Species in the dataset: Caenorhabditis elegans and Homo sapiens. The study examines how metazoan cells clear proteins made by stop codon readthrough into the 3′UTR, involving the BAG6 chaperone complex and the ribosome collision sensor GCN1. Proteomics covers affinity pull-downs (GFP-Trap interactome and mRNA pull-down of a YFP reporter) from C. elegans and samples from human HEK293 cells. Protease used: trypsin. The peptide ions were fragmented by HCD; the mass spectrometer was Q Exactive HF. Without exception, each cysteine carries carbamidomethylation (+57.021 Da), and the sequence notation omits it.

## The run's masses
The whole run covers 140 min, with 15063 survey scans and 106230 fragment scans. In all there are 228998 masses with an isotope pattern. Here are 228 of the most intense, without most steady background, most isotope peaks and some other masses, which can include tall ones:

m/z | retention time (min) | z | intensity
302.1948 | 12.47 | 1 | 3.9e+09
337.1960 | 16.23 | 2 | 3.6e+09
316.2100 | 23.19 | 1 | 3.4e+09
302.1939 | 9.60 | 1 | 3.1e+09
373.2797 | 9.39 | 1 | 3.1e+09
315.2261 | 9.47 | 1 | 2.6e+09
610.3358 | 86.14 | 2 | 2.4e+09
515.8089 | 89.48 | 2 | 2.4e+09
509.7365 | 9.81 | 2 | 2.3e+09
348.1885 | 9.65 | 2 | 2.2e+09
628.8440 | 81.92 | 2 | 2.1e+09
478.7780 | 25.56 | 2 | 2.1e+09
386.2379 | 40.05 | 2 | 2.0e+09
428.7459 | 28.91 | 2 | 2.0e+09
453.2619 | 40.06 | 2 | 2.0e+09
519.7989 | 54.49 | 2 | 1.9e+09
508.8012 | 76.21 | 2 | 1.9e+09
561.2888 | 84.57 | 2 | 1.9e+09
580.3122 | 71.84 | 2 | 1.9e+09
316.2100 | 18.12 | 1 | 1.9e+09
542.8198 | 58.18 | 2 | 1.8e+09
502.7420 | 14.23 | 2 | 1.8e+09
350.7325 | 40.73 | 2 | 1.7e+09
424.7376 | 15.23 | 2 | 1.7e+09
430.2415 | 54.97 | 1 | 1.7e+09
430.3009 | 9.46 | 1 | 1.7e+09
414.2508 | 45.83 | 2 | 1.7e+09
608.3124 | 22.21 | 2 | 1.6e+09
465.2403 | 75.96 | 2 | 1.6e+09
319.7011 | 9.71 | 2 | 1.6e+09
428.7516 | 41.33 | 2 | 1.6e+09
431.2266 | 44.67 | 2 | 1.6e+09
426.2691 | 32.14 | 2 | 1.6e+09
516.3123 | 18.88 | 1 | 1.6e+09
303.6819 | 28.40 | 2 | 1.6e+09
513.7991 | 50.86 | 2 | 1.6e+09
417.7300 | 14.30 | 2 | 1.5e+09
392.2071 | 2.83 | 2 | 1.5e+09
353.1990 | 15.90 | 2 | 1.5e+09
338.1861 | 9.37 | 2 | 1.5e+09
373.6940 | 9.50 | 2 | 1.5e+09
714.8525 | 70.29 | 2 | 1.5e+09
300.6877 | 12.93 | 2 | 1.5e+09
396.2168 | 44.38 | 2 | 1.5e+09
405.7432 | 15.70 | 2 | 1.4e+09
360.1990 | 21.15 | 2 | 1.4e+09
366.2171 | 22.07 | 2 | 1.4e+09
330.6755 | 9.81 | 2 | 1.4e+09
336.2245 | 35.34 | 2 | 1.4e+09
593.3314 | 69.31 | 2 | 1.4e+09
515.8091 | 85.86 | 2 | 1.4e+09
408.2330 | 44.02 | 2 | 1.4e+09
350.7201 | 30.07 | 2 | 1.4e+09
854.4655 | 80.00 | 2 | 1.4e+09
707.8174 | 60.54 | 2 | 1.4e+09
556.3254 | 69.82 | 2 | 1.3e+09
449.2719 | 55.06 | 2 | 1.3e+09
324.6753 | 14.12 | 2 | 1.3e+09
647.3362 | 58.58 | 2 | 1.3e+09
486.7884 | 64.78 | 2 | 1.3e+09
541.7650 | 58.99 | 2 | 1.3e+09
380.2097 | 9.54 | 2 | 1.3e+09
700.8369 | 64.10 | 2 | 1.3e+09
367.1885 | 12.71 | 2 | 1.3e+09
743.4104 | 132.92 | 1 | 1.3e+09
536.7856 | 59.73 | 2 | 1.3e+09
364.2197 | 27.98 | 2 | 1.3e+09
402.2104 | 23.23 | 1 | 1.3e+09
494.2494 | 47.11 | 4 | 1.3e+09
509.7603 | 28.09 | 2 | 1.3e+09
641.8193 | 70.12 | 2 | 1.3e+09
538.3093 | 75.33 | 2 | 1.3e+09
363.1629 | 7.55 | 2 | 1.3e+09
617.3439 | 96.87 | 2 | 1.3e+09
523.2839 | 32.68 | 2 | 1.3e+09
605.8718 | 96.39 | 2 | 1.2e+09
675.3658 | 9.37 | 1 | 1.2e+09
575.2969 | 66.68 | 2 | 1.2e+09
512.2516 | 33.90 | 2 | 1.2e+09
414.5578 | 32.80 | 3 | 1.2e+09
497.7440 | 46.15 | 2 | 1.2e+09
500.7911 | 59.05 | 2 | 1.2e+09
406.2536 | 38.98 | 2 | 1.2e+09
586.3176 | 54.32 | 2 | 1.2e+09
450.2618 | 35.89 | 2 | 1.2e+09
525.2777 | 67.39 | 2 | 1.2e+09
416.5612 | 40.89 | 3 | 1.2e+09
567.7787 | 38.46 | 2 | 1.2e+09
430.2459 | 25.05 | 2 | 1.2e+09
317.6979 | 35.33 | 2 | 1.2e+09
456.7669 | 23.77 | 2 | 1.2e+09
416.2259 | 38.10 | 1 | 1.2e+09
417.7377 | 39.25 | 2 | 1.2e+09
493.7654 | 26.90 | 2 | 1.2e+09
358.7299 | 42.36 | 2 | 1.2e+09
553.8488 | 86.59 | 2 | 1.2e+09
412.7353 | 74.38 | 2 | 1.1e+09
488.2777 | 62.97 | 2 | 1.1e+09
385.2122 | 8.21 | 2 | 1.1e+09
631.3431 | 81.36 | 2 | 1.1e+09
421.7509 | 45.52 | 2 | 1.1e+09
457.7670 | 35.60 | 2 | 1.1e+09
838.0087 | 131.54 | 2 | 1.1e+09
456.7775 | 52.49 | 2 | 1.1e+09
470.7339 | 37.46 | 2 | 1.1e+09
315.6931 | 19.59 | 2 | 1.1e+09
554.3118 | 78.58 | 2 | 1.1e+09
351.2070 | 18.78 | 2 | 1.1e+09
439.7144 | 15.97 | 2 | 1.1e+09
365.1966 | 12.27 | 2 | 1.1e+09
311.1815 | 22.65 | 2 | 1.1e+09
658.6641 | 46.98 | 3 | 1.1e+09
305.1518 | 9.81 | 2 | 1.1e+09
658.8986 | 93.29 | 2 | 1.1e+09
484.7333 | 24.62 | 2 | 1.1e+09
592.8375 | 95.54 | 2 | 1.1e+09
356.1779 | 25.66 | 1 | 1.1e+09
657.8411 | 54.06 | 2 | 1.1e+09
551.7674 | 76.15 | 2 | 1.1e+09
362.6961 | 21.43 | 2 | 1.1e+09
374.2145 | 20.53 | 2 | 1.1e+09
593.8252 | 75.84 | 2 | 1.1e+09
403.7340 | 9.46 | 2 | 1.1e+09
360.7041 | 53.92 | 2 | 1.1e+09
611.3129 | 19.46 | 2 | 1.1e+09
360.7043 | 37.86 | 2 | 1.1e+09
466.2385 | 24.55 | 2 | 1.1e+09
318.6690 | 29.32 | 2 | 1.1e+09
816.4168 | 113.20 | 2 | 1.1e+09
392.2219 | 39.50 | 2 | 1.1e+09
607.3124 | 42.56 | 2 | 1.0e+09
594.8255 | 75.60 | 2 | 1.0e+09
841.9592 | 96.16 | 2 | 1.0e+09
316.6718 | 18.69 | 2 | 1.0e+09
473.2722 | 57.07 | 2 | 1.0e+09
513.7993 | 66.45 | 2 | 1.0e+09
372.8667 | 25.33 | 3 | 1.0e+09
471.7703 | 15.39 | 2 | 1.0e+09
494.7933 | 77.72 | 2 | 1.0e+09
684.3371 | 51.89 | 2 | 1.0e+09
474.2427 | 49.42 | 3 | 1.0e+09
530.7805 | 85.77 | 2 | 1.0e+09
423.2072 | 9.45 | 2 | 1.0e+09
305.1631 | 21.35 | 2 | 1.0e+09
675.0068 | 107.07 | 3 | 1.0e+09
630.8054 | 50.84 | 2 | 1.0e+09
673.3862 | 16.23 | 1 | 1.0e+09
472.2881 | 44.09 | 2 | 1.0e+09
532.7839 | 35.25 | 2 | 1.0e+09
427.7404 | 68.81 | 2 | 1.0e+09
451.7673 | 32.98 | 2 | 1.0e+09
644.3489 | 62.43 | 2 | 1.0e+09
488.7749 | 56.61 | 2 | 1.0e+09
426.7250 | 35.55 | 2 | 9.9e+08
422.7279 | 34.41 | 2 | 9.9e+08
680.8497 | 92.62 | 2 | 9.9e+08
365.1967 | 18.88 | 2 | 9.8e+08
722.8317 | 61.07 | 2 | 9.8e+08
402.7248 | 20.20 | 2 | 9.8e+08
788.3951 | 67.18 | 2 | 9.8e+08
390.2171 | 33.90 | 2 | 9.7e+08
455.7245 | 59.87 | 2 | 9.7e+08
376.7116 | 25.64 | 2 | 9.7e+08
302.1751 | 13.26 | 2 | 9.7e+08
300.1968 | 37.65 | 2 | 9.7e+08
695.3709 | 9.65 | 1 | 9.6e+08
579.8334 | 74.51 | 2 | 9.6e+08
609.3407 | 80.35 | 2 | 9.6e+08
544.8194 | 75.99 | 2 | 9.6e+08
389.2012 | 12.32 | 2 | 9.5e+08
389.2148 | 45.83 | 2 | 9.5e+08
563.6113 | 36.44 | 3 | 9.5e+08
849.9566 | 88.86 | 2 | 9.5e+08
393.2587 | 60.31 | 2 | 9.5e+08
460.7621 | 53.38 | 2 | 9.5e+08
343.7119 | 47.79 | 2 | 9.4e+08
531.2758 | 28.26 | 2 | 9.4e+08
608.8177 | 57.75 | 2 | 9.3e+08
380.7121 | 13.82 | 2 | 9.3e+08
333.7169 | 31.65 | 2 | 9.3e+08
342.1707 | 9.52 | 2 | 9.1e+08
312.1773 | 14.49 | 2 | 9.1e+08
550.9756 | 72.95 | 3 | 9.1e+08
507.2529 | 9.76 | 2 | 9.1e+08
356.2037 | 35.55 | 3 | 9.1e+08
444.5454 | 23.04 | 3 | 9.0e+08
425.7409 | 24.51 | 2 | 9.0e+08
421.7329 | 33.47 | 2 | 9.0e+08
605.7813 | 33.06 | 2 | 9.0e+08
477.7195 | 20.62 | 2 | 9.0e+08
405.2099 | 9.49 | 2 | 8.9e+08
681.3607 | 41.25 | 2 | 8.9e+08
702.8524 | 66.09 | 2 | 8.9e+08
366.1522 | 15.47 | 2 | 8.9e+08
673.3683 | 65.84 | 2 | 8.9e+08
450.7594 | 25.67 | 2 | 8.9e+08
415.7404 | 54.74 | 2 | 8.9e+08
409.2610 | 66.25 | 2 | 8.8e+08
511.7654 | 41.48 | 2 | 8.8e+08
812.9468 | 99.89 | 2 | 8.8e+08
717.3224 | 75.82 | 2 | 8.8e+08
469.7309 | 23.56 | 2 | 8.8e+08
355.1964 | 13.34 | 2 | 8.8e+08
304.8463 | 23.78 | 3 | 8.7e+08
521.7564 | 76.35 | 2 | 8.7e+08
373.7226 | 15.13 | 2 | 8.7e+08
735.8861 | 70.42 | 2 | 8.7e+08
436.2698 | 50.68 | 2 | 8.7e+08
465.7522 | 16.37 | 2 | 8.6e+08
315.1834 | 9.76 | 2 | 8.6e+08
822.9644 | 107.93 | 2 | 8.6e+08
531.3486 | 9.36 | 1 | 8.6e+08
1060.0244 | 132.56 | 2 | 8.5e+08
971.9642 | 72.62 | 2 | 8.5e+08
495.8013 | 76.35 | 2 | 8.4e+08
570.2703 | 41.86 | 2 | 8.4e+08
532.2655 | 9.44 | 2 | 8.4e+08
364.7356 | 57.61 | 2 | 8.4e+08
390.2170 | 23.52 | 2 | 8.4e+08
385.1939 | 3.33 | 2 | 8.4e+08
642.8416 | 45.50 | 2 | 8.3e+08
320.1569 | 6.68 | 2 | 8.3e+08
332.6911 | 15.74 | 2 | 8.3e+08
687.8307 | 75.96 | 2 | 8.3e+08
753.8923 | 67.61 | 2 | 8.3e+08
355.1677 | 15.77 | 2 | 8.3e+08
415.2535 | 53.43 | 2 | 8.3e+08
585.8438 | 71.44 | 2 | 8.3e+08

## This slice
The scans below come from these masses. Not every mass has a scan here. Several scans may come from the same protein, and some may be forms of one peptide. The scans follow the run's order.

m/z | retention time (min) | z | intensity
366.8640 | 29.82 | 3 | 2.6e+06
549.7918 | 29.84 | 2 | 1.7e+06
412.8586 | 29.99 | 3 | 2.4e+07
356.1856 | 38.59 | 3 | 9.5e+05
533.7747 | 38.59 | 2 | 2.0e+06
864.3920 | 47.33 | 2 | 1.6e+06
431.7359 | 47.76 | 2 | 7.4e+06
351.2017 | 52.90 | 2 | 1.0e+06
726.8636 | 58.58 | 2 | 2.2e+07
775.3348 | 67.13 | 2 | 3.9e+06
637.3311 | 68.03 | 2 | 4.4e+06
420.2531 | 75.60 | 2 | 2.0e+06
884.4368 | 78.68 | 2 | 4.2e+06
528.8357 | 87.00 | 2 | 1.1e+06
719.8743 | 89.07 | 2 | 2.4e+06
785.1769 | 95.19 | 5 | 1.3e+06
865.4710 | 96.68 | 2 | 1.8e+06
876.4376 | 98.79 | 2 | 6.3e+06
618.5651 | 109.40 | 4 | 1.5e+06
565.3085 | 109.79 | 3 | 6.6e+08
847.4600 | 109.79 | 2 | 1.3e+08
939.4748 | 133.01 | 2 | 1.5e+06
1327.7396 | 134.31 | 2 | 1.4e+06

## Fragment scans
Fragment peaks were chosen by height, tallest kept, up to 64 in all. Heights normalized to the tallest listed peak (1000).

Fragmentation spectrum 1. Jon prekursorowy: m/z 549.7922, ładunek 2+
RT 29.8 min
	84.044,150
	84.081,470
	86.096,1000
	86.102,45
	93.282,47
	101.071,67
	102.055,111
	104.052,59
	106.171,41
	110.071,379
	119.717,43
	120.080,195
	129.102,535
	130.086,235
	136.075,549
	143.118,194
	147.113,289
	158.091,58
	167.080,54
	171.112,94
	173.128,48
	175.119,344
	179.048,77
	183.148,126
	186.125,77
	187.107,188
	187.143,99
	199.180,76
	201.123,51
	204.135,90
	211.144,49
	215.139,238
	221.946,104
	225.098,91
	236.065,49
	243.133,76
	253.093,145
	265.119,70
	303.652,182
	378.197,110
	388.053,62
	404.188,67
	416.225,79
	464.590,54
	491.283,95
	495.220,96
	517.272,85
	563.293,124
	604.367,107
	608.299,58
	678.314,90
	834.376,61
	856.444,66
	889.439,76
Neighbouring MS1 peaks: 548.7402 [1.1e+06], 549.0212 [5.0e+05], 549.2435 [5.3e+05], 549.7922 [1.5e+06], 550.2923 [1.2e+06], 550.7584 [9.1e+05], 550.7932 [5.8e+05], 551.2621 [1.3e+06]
Ion assignments:
84.04 → Imm-E-H2O
84.08 → Imm-K-NH3
86.10 → Imm-L/I
102.06 → Imm-E
110.07 → Imm-H
129.10 → y1-H2O
130.09 → y1-NH3
147.11 → y1
186.13 → y2-H2O
187.11 → y2-NH3
204.14 → y2
215.14 → a2
243.13 → b2
378.20 → y4
491.28 → y5
495.22 → b4
604.37 → y6
608.30 → b5
856.44 → y8
First choice: IEDHLLSSGK
Confidence in the match: 99%
Not ruled out: none found
Source protein: Tumor necrosis factor receptor superfamily member 10B (TNFRSF10B, O14763, Homo sapiens)

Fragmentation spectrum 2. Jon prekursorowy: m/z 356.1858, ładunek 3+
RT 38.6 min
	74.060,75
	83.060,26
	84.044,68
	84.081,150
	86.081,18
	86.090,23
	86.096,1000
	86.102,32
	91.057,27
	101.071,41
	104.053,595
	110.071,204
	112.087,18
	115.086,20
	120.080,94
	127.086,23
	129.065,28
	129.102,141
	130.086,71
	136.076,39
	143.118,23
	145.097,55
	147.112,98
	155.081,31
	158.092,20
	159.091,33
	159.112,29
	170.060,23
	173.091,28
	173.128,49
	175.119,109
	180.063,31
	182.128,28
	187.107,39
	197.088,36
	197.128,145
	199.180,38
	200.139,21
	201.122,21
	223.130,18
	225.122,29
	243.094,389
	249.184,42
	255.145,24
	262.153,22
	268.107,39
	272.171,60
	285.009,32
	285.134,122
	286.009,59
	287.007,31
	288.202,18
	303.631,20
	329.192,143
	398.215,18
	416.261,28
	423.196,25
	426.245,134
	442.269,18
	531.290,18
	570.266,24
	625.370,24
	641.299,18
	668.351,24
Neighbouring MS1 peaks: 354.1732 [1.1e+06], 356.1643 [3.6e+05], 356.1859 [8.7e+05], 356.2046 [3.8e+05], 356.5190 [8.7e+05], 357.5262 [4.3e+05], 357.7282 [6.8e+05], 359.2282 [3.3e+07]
Ion assignments:
86.10 → Imm-L/I
110.07 → Imm-H
112.09 → Imm-R-NH3
120.08 → Imm-F
158.09 → y1-NH3
175.12 → y1
255.15 → y2-NH3
272.17 → y2
285.13 → b2
329.19 → y3
398.22 → b3
423.20 → int HLGD
426.25 → y4
570.27 → b5
641.30 → b6
First choice: FHLGDAPGPR
Confidence in the match: 99%
Not ruled out: none found
Source protein: Zinc finger protein 444 (ZNF444, Q8N0Y2, Homo sapiens)

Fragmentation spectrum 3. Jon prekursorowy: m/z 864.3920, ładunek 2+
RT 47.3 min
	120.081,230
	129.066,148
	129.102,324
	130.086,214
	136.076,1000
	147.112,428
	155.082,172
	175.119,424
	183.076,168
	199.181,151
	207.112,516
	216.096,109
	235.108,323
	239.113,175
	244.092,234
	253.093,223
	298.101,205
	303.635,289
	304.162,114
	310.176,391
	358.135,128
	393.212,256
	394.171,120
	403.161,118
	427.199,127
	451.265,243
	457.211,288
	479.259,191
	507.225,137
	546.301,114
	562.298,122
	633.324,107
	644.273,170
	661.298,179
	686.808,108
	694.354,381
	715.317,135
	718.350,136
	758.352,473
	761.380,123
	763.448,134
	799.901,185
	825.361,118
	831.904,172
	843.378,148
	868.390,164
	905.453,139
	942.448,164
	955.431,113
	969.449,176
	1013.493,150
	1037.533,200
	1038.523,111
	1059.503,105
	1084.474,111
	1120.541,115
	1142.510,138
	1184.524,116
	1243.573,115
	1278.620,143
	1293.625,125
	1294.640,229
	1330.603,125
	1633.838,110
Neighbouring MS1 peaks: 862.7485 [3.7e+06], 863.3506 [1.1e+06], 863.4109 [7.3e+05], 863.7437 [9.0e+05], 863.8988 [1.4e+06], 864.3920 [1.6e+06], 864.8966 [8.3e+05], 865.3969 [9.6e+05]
Ion assignments:
120.08 → Imm-F
129.10 → y1-H2O
130.09 → y1-NH3
136.08 → Imm-Y
147.11 → y1
207.11 → a2
235.11 → b2
507.23 → y4
644.27 → y5
715.32 → y6
825.36 → y7-H2O
843.38 → y7
942.45 → y8
1013.49 → y9
1084.47 → b10
1142.51 → y10
1243.57 → y11
1330.60 → y12
First choice: SFYSTEAVQAHMNDK
Confidence in the match: 90%
Not ruled out: none found
Source protein: Cytoplasmic 60S subunit biogenesis factor ZNF622 (ZNF622, Q969S3, Homo sapiens)

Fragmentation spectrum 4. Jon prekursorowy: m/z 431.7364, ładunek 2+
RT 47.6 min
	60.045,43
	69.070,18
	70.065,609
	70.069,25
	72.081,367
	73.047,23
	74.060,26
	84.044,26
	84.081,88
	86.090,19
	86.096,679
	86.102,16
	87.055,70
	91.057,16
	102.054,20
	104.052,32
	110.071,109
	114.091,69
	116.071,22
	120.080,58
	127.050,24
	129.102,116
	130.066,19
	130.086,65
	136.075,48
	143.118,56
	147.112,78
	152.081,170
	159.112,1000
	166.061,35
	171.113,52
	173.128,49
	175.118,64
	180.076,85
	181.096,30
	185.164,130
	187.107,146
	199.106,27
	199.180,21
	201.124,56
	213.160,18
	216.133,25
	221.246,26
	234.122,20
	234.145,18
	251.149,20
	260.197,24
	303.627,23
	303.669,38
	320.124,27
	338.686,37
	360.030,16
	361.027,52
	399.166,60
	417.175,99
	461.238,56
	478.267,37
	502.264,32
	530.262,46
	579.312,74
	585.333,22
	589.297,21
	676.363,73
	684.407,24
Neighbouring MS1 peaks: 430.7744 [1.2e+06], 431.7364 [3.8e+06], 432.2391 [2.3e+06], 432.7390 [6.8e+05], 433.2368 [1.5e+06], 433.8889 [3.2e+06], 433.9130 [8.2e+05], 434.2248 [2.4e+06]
Ion assignments:
60.05 → a1
70.07 → Imm-P
72.08 → Imm-V
74.06 → Imm-T
84.08 → Imm-K-NH3
86.10 → Imm-L/I
129.10 → y1-H2O
130.09 → y1-NH3
147.11 → y1
159.11 → a2
171.11 → int PT-CO
181.10 → int PT-H2O
187.11 → b2
199.11 → int PT
260.20 → y2
320.12 → int TW(diox)
338.69 → y5 2+
399.17 → int PTW(diox)-H2O
417.18 → int PTW(diox)
461.24 → y3-NH3
478.27 → y3
530.26 → int PTW(diox)L
579.31 → y4
676.36 → y5
First choice: SVPTW(diox)LK
Confidence in the match: 65%
Not ruled out: none found
Source protein: Small ribosomal subunit protein uS15 (RPS13, P62277, Homo sapiens), if the peptide is right

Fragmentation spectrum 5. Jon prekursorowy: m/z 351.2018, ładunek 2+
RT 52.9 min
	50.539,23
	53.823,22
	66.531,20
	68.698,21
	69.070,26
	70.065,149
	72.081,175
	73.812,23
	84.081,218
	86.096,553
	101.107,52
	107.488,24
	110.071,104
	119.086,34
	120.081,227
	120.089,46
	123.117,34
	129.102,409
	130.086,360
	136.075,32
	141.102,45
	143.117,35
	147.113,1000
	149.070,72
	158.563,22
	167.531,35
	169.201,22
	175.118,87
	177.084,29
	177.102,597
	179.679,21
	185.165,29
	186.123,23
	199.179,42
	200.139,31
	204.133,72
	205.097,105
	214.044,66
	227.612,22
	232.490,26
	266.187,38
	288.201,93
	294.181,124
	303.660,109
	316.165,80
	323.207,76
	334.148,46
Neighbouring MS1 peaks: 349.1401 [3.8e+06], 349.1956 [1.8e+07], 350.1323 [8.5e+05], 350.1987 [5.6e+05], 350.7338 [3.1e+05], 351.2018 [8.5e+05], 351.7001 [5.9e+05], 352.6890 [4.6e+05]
Ion assignments: none
First choice: no confident match

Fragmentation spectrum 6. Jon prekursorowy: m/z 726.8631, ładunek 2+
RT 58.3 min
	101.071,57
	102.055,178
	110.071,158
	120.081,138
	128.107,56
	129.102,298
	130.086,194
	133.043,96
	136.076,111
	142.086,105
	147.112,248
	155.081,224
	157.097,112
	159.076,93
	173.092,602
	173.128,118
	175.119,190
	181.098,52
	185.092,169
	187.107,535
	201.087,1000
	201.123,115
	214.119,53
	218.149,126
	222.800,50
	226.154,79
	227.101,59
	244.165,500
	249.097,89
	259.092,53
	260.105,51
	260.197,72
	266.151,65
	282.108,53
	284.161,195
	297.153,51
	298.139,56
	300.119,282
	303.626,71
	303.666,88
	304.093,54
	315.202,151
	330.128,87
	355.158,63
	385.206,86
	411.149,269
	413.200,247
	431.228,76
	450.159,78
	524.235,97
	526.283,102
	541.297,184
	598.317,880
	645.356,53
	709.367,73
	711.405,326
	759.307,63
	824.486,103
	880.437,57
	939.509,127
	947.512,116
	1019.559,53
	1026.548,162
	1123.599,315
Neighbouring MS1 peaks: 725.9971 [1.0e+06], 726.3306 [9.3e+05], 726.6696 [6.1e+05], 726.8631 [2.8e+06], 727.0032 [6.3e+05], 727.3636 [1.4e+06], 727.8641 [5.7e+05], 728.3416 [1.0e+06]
Ion assignments:
102.06 → Imm-E
129.10 → y1-H2O
130.09 → y1-NH3
147.11 → y1
155.08 → int GP
157.10 → int PS-CO
173.09 → a2
185.09 → int PS
201.09 → b2
226.15 → y2-H2O
227.10 → int EP
244.17 → y2
259.09 → int EE
282.11 → int PSD-H2O
298.14 → int PEA
300.12 → int PSD
315.20 → y3
330.13 → b3
355.16 → int GPEA
413.20 → int PSDL
526.28 → int PSDLI
541.30 → y5
598.32 → y6
711.41 → y7
824.49 → y8
939.51 → y9
1026.55 → y10
1123.60 → y11
First choice: AEEPSDLIGPEAPK
Confidence in the match: 99%
Not ruled out: none found
Source protein: NF-kappa-B-activating protein (NKAP, Q8N5F7, Homo sapiens)

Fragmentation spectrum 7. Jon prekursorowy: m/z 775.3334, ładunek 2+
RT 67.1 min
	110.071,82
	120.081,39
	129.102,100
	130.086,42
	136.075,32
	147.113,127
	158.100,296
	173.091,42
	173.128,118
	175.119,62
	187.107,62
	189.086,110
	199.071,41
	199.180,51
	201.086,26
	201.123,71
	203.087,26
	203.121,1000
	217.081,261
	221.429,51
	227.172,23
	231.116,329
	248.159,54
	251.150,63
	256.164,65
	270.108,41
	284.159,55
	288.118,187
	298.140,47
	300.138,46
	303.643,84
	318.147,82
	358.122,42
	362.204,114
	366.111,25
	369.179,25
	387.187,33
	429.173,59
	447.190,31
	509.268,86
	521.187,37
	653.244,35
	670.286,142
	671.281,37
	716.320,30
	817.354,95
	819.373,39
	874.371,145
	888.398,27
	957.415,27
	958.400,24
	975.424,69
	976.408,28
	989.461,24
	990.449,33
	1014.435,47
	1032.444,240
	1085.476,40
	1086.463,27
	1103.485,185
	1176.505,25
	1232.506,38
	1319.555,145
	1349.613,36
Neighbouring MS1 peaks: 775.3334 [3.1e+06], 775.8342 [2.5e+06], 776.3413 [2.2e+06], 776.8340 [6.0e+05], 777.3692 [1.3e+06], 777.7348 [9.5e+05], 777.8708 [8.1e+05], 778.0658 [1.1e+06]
Ion assignments:
120.08 → Imm-F
129.10 → y1-H2O
130.09 → y1-NH3
147.11 → y1
173.09 → int EA-CO
187.11 → int VS
189.09 → int SE-CO
199.07 → int SE-H2O
201.09 → int EA
203.12 → a2
217.08 → int SE
231.12 → b2
248.16 → y2
270.11 → int SEA-H2O
288.12 → int SEA
300.14 → b3-H2O
318.15 → b3
387.19 → int VSEA
447.19 → b4
670.29 → y5
817.35 → y6
874.37 → y7
957.42 → y8-H2O
958.40 → y8-NH3
975.42 → y8
1014.44 → y9-H2O
1032.44 → y9
1085.48 → y10-H2O
1086.46 → y10-NH3
1103.49 → y10
1319.56 → y12
First choice: MVSEAGTGFCFN(deam)TK
Confidence in the match: 55%
Not ruled out: none found
Source protein: Large ribosomal subunit protein bL33m (MRPL33, O75394, Homo sapiens), if the peptide is right

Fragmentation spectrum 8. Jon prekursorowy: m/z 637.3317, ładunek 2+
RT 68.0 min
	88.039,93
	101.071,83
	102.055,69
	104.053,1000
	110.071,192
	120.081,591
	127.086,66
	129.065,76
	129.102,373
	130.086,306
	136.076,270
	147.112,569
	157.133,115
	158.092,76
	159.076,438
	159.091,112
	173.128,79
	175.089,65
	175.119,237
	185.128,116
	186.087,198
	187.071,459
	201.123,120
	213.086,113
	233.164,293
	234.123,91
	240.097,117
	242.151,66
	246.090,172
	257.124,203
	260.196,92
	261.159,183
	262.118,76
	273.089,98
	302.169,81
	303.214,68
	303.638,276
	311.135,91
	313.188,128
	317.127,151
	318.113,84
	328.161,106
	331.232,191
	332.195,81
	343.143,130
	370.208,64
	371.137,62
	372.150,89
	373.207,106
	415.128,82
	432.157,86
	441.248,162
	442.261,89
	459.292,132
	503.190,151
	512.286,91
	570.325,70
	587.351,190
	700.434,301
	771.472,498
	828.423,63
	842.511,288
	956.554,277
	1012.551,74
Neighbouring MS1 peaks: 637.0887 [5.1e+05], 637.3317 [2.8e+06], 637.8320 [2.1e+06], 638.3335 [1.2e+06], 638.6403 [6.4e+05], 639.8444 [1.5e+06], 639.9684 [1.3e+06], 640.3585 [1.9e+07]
Ion assignments:
88.04 → a1
101.07 → Imm-Q
104.05 → Imm-M
129.10 → y1-H2O
130.09 → y1-NH3
147.11 → y1
157.13 → int AI-CO
158.09 → int NA-CO
159.08 → a2
185.13 → int AI
186.09 → int NA
187.07 → b2
242.15 → int IQ
246.09 → int MN
257.12 → int QQ
260.20 → y2
313.19 → int AIQ
317.13 → int AMN
318.11 → b3
328.16 → int QQA
331.23 → y3
370.21 → int IQQ
415.13 → b4-NH3
432.16 → b4
441.25 → int AIQQ
442.26 → y4-NH3
459.29 → y4
503.19 → b5
570.33 → y5-NH3
587.35 → y5
700.43 → y6
771.47 → y7
842.51 → y8
956.55 → y9
First choice: DAMNAAIQQAIK
Confidence in the match: 99%
Not ruled out: none found
Source protein: Cytoplasmic 60S subunit biogenesis factor ZNF622 (ZNF622, Q969S3, Homo sapiens)

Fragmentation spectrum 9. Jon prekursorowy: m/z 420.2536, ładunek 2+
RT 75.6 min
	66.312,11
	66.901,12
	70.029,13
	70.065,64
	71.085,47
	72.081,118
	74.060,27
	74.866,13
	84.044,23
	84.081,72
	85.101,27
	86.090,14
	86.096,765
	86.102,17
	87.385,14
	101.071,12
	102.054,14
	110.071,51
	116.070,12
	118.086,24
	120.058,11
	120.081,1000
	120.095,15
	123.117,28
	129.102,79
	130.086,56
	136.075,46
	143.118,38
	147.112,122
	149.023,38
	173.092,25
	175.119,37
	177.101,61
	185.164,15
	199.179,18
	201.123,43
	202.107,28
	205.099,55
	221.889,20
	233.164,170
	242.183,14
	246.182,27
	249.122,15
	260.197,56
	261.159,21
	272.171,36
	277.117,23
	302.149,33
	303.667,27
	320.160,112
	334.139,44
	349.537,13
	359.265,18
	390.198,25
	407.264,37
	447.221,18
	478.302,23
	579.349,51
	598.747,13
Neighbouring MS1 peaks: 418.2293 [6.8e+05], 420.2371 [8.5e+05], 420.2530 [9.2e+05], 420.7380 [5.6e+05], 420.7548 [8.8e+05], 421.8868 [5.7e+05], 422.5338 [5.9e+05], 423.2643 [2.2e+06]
Ion assignments:
74.06 → Imm-T
84.08 → Imm-K-NH3
86.10 → Imm-L/I
120.08 → Imm-F
129.10 → y1-H2O
130.09 → y1-NH3
147.11 → y1
173.09 → int TA
233.16 → a2
249.12 → int FT
260.20 → y2
261.16 → b2
302.15 → int FTA-H2O
320.16 → int FTA
407.26 → y3
478.30 → y4
579.35 → y5
First choice: LFTAFIK
Confidence in the match: 95%
Not ruled out: none found
Source protein: Double-stranded RNA-specific editase 1 (ADARB1, P78563, Homo sapiens)

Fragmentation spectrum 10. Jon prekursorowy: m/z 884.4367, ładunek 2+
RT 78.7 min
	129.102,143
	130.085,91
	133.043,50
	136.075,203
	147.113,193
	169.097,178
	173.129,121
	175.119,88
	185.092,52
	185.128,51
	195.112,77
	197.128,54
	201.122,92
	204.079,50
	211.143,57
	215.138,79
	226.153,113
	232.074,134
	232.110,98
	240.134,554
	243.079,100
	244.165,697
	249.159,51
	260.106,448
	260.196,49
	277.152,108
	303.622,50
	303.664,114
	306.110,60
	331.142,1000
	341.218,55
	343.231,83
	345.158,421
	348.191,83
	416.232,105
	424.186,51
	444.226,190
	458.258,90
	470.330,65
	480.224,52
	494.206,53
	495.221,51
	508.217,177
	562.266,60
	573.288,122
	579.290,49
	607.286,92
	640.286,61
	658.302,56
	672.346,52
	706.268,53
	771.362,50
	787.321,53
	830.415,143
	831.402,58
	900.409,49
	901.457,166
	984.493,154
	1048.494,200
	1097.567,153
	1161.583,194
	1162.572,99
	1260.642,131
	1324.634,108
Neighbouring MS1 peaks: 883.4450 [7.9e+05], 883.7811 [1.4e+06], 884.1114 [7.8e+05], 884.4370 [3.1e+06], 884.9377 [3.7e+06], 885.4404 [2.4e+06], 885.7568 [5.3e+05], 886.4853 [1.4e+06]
Ion assignments:
129.10 → y1-H2O
130.09 → y1-NH3
133.04 → Imm-C(cam)
136.08 → Imm-Y
147.11 → y1
173.13 → int TV-CO
185.13 → int AL
197.13 → int VP
201.12 → int TV
204.08 → int CA-CO
226.15 → y2-H2O
232.07 → int CA
232.11 → a2
244.17 → y2
249.16 → int LY-CO
260.11 → b2
277.15 → int LY
331.14 → b3
343.23 → y3
345.16 → int CAL
348.19 → int ALY
416.23 → a4
424.19 → int YIM(ox)
444.23 → b4
458.26 → y4
508.22 → int CALY
573.29 → y5
579.29 → a5
607.29 → b5
672.35 → y6
830.42 → y8
901.46 → y9
984.49 → y10-CH4SO
1048.49 → y10
1161.58 → y11
1260.64 → y12-CH4SO
1324.63 → y12
First choice: VCALYIM(ox)AGTVDDVPK
Confidence in the match: 99%
Not ruled out: none found
Source protein: Malectin (MLEC, Q14165, Homo sapiens)

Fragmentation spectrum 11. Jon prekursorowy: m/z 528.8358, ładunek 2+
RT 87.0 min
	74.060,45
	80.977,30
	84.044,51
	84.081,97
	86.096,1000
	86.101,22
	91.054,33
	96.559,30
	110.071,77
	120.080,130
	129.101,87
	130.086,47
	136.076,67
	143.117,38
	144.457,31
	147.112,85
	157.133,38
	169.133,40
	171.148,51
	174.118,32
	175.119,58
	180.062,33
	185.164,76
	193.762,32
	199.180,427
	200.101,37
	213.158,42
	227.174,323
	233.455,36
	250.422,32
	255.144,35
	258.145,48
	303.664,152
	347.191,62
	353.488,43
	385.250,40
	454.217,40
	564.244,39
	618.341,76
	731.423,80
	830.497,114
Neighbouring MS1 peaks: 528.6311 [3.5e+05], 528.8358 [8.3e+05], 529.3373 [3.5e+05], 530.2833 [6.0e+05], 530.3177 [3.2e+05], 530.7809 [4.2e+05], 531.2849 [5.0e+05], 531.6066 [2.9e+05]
Ion assignments:
84.04 → Imm-E-H2O
84.08 → Imm-K-NH3
86.10 → Imm-L/I
129.10 → y1-H2O
130.09 → y1-NH3
147.11 → y1
185.16 → int LV-CO
199.18 → a2
213.16 → int LV
227.17 → b2
258.15 → y2-H2O
347.19 → y3
618.34 → y6
731.42 → y7
830.50 → y8
First choice: LLVLSALAEK
Confidence in the match: 85%
Not ruled out: none found
Source protein: tRNA (guanosine(18)-2'-O)-methyltransferase TARBP1 (TARBP1, Q13395, Homo sapiens)

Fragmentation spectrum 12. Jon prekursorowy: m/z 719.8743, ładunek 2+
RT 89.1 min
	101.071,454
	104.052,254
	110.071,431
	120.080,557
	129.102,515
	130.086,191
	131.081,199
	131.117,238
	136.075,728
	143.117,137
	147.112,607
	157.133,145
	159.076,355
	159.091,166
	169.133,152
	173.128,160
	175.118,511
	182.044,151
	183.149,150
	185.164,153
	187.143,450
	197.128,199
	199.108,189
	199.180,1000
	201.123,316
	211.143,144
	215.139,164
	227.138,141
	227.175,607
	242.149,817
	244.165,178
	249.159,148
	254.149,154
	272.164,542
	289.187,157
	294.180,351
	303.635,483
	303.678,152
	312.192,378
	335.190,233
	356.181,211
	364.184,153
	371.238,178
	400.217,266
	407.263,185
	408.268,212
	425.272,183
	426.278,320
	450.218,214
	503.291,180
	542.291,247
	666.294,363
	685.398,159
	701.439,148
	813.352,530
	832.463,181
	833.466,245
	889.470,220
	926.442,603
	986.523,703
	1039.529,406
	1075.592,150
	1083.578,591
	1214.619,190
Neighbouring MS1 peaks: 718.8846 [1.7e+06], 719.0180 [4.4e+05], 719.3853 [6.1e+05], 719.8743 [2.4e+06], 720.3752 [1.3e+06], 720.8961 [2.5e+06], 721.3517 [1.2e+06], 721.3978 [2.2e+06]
Ion assignments:
101.07 → Imm-Q
120.08 → Imm-F
129.10 → y1-H2O
130.09 → y1-NH3
131.08 → a2
147.11 → y1
159.08 → b2
244.17 → a3
254.15 → b3-H2O
335.19 → y3
400.22 → b4
450.22 → y4
666.29 → y6
813.35 → y7
926.44 → y8
1039.53 → y9
First choice: SALQILFSEDSTK
Confidence in the match: 99%
Not ruled out: none found
Source protein: U3 small nucleolar RNA-associated protein 4 homolog (UTP4, Q969X6, Homo sapiens)

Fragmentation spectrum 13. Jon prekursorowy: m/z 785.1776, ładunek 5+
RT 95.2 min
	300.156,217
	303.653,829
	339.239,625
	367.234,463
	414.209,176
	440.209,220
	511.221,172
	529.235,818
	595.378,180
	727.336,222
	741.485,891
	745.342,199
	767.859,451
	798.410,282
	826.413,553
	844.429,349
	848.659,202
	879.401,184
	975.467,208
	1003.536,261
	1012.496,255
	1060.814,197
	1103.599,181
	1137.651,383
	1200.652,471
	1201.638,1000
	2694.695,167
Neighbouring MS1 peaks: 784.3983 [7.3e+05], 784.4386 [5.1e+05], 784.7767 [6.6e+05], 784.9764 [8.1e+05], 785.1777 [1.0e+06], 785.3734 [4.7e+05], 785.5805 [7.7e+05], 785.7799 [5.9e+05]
Ion assignments:
414.21 → b3
511.22 → b4-H2O
529.24 → b4
595.38 → int PLTALV
727.34 → b6
741.49 → y7
767.86 → b13 2+
798.41 → a7
826.41 → b7
1103.60 → y10
First choice: EQRDPTVHDDVLELEM(ox)DELNRHECMAPLTALVK picked at isotope +2
Confidence in the match: 50%
Not ruled out: none found
Source protein: DNA-dependent protein kinase catalytic subunit (PRKDC, P78527, Homo sapiens), if the peptide is right

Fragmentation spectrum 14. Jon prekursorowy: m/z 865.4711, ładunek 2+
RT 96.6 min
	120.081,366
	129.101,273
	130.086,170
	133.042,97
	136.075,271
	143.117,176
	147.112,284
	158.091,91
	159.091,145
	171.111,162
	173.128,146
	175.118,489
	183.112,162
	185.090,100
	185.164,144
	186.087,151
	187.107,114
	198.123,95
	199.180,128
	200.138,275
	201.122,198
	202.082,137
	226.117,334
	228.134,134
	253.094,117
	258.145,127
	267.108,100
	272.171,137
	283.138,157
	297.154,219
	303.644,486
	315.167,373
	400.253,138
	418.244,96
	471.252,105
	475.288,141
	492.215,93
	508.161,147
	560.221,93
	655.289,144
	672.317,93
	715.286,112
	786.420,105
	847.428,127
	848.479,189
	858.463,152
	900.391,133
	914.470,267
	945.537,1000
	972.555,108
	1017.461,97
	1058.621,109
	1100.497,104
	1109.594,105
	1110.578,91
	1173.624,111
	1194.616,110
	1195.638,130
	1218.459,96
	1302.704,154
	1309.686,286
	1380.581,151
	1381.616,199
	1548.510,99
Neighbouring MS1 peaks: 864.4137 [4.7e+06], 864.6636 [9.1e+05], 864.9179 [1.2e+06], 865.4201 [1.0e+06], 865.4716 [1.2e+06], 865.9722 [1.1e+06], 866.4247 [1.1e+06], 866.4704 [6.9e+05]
Ion assignments:
129.10 → y1-H2O
130.09 → y1-NH3
136.08 → Imm-Y
147.11 → y1
173.13 → a2
183.11 → b2-H2O
201.12 → b2
297.15 → b3-H2O
315.17 → b3
475.29 → y4
655.29 → b6-NH3
672.32 → b6
848.48 → y7
945.54 → y8
1058.62 → y9
1302.70 → y11
First choice: ISNIEDLPPLYTLNK
Confidence in the match: 99%
Not ruled out: none found
Source protein: Double-stranded RNA-specific editase 1 (ADARB1, P78563, Homo sapiens)

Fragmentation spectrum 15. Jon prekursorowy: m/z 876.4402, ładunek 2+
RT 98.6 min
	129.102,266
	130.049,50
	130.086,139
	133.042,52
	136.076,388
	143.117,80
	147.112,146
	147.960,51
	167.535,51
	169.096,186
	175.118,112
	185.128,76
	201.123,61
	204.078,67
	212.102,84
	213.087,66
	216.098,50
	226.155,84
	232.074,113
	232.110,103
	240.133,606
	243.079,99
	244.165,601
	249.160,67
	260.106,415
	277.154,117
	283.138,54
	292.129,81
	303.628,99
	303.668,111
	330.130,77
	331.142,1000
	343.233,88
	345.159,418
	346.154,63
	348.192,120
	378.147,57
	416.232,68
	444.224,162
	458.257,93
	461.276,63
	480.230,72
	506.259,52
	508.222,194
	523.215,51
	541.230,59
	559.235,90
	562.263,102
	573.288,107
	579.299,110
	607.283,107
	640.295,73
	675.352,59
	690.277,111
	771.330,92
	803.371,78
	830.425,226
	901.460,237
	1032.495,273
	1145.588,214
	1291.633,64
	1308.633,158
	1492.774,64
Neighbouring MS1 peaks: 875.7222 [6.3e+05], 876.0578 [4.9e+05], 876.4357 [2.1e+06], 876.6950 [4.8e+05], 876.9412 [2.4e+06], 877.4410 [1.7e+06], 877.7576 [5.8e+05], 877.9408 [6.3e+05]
Relative to scan 10, the neutral mass is about 15.99 Da lighter. Shared peaks include scan 10's b5, y1, y2, y3, y4, y5, y8 and y9. Moved by the same mass: that scan's y10 to 1032.50, y11 to 1145.59, y12 to 1308.63.
Ion assignments:
129.10 → y1-H2O
130.09 → y1-NH3
133.04 → Imm-C(cam)
136.08 → Imm-Y
147.11 → y1
185.13 → int AL
201.12 → int TV
204.08 → int CA-CO
226.16 → y2-H2O
232.07 → int CA
232.11 → a2
244.17 → y2
249.16 → int LY-CO
260.11 → b2
277.15 → int LY
330.13 → int VDD
331.14 → b3
343.23 → y3
345.16 → int CAL
348.19 → int ALY
416.23 → a4
444.22 → b4
458.26 → y4
461.28 → int ALYI
508.22 → int CALY
573.29 → y5
607.28 → b5
830.43 → y8
901.46 → y9
1032.50 → y10
1145.59 → y11
1291.63 → y12-NH3
1308.63 → y12
1492.77 → y14
First choice: VCALYIMAGTVDDVPK
Confidence in the match: 99%
Not ruled out: none found
Source protein: Malectin (MLEC, Q14165, Homo sapiens)

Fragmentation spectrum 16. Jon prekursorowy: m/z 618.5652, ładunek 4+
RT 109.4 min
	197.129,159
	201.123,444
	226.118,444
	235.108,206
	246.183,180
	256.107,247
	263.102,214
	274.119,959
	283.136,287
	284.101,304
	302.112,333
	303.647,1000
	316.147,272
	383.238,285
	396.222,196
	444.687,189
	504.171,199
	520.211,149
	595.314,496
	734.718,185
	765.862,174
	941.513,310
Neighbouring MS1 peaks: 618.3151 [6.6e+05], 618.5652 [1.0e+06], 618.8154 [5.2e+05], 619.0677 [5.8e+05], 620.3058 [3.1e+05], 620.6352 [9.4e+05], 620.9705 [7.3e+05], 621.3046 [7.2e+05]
Ion assignments:
201.12 → int VT
226.12 → int PQ
246.18 → y2
274.12 → a2
283.14 → int PQG
284.10 → b2-H2O
302.11 → b2
316.15 → int SDL
383.24 → y3
396.22 → int PQGI
504.17 → b4
595.31 → y5
941.51 → y8
First choice: DWSDLVTPQGIM(ox)GIFAKPDHVK picked at isotope +1
Confidence in the match: 90%
Not ruled out: none found
Source protein: rRNA methyltransferase 3, mitochondrial (MRM3, Q9HC36, Homo sapiens)

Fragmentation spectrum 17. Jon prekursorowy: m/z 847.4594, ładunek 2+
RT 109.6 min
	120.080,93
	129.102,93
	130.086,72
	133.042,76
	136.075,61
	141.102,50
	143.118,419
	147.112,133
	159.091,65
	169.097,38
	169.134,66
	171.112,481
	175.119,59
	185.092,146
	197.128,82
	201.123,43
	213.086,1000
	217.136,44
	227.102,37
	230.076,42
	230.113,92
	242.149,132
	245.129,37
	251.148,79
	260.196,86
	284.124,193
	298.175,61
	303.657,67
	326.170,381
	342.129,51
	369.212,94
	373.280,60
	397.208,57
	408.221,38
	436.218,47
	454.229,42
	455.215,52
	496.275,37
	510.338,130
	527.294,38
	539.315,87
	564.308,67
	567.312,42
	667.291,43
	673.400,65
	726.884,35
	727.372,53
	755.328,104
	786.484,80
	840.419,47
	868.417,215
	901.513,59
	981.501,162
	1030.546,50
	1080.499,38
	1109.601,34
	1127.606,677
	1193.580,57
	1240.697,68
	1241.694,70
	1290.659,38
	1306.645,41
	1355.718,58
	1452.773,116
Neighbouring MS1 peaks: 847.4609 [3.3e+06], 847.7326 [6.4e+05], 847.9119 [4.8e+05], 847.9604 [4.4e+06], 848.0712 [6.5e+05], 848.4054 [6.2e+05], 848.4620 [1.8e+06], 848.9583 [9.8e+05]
Ion assignments:
129.10 → y1-H2O
130.09 → y1-NH3
136.08 → Imm-Y
141.10 → int AP-CO
143.12 → a2
147.11 → y1
169.10 → int AP
171.11 → b2
185.09 → int PD-CO
213.09 → int PD
227.10 → int PE
242.15 → b3
251.15 → int HL
260.20 → y2
284.12 → int APD
326.17 → int PDL
342.13 → int PED
373.28 → y3
397.21 → int LAPD
436.22 → b5-H2O
454.23 → b5
455.22 → int DLPE
510.34 → y4
527.29 → int LYHL
539.32 → a6
564.31 → y9 2+
567.31 → b6
667.29 → int PDLPED
673.40 → y5
726.88 → y12 2+
786.48 → y6
901.51 → y7
1030.55 → y8
1109.60 → y9-H2O
1127.61 → y9
1240.70 → y10
1241.69 → y10 iso1
1355.72 → y11
1452.77 → y12
First choice: GLAPDLPEDLYHLIK
Confidence in the match: 99%
Not ruled out: none found
Source protein: Small ribosomal subunit protein uS15 (RPS13, P62277, Homo sapiens)

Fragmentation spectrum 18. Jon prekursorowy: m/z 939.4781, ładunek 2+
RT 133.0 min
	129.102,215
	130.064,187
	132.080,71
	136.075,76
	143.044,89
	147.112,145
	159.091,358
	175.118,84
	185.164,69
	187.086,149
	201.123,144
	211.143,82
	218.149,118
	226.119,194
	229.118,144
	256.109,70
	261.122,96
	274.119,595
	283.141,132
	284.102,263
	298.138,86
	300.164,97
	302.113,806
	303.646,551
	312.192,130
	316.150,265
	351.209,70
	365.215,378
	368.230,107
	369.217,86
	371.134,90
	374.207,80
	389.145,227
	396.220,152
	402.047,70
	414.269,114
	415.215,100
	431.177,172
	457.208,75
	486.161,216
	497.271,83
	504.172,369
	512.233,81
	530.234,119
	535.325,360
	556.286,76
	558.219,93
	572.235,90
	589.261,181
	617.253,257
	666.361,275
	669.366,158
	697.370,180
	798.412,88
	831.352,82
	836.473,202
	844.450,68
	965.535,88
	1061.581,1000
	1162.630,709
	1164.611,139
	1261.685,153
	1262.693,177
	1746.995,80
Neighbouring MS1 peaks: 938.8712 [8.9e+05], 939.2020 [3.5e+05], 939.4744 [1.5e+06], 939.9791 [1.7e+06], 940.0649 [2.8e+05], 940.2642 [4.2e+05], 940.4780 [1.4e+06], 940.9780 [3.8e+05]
Ion assignments:
129.10 → y1-H2O
147.11 → y1
159.09 → Imm-W
201.12 → y2-NH3
218.15 → y2
226.12 → int PQ
229.12 → int DL
274.12 → a2
283.14 → int PQG
284.10 → b2-H2O
298.14 → int SDL-H2O
302.11 → b2
316.15 → int SDL
365.22 → y3
371.13 → b3-H2O
389.15 → b3
396.22 → int PQGI
415.22 → int SDLV
486.16 → b4-H2O
504.17 → b4
535.33 → y5
589.26 → a5
617.25 → b5
666.36 → y6
836.47 → y8
1061.58 → y10
1162.63 → y11
1261.69 → y12
1262.69 → y12 iso1
First choice: DWSDLVTPQGIMGIFAK
Confidence in the match: 99%
Not ruled out: none found
Source protein: rRNA methyltransferase 3, mitochondrial (MRM3, Q9HC36, Homo sapiens)

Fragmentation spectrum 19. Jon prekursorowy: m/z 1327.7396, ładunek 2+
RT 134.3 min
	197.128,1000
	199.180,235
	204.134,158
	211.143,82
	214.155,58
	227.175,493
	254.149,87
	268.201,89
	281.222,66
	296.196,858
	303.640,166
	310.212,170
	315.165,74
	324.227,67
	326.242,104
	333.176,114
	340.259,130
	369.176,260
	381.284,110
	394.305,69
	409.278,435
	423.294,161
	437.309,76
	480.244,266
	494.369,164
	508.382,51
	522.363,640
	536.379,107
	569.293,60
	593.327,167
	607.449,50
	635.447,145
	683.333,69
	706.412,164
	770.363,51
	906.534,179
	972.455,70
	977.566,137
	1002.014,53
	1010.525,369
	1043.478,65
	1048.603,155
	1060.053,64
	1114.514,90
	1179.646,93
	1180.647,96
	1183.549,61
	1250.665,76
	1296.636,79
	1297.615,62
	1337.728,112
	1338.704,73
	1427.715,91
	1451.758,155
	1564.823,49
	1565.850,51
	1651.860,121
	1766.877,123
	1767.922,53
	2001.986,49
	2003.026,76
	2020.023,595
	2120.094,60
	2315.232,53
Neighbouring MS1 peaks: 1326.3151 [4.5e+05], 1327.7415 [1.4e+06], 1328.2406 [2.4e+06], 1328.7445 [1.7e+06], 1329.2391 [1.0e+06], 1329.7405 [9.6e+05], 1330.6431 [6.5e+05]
Ion assignments:
197.13 → int PV
199.18 → a2
204.13 → y2
211.14 → int IP
227.18 → b2
254.15 → int VPG
296.20 → int PVV
310.21 → int IPV
315.17 → y3-H2O
324.23 → int LIP
333.18 → y3
340.26 → b3
369.18 → int PGVD
409.28 → int IPVV
423.29 → int LIPV
437.31 → b4
480.24 → y4
508.38 → a5
536.38 → b5
569.29 → int PGVDSL
593.33 → y5
607.45 → a6
635.45 → b6
706.41 → y6
906.53 → y8
977.57 → y9
1002.01 → y20-NH3 2+
1010.53 → y20 2+
1048.60 → y10
1060.05 → y21 2+
1179.65 → y11
1180.65 → y11 iso1
1250.67 → y12
1337.73 → y13
1451.76 → y14
1564.82 → y15
1651.86 → y16
1766.88 → y17
2003.03 → y20-NH3
2020.02 → y20
2315.23 → y23
First choice: LLIPVVPGVDSLNSAMAASILLFEGK
Confidence in the match: 99%
Not ruled out: none found
Source protein: rRNA methyltransferase 3, mitochondrial (MRM3, Q9HC36, Homo sapiens)

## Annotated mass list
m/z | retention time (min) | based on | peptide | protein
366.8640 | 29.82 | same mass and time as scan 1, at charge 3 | IEDHLLSSGK | TNFRSF10B
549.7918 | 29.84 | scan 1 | IEDHLLSSGK | TNFRSF10B
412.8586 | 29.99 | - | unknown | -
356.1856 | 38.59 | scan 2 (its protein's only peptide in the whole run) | FHLGDAPGPR | ZNF444 (rests on one peptide)
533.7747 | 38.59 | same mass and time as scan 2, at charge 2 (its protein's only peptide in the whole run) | FHLGDAPGPR | ZNF444 (rests on one peptide)
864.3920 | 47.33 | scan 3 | SFYSTEAVQAHMNDK | ZNF622
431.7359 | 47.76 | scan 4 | SVPTW(diox)LK (uncertain) | RPS13, if the peptide is right
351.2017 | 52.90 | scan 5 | unknown | -
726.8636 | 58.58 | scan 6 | AEEPSDLIGPEAPK | NKAP
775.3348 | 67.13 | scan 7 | MVSEAGTGFCFN(deam)TK (uncertain) | MRPL33, if the peptide is right
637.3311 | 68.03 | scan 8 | DAMNAAIQQAIK | ZNF622
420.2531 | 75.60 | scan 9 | LFTAFIK | ADARB1
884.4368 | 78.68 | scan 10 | VCALYIM(ox)AGTVDDVPK | MLEC
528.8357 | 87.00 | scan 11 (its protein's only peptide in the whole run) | LLVLSALAEK | TARBP1 (rests on one peptide)
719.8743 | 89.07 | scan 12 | SALQILFSEDSTK | UTP4
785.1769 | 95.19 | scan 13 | EQRDPTVHDDVLELEM(ox)DELNRHECMAPLTALVK picked at isotope +2 (uncertain) | PRKDC, if the peptide is right
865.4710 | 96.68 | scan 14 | ISNIEDLPPLYTLNK | ADARB1
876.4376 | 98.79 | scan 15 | VCALYIMAGTVDDVPK | MLEC
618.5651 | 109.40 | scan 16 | DWSDLVTPQGIM(ox)GIFAKPDHVK picked at isotope +1 | MRM3
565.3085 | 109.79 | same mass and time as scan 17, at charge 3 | GLAPDLPEDLYHLIK | RPS13
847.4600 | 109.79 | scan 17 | GLAPDLPEDLYHLIK | RPS13
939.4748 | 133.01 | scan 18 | DWSDLVTPQGIMGIFAK | MRM3
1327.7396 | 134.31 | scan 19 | LLIPVVPGVDSLNSAMAASILLFEGK | MRM3

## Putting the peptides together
- Scans 3 and 8: 2 peptides of Cytoplasmic 60S subunit biogenesis factor ZNF622 (ZNF622, Q969S3, Homo sapiens). These scans cover residues 126-137 and 314-328 of its 477 residues.
- Scans 9 and 14: 2 peptides of Double-stranded RNA-specific editase 1 (ADARB1, P78563, Homo sapiens). These scans cover residues 604-618 and 715-721 of its 741 residues.
- Scans 16, 18 and 19: 3 peptides of rRNA methyltransferase 3, mitochondrial (MRM3, Q9HC36, Homo sapiens). These scans cover residues 175-196 and 378-403 of its 420 residues.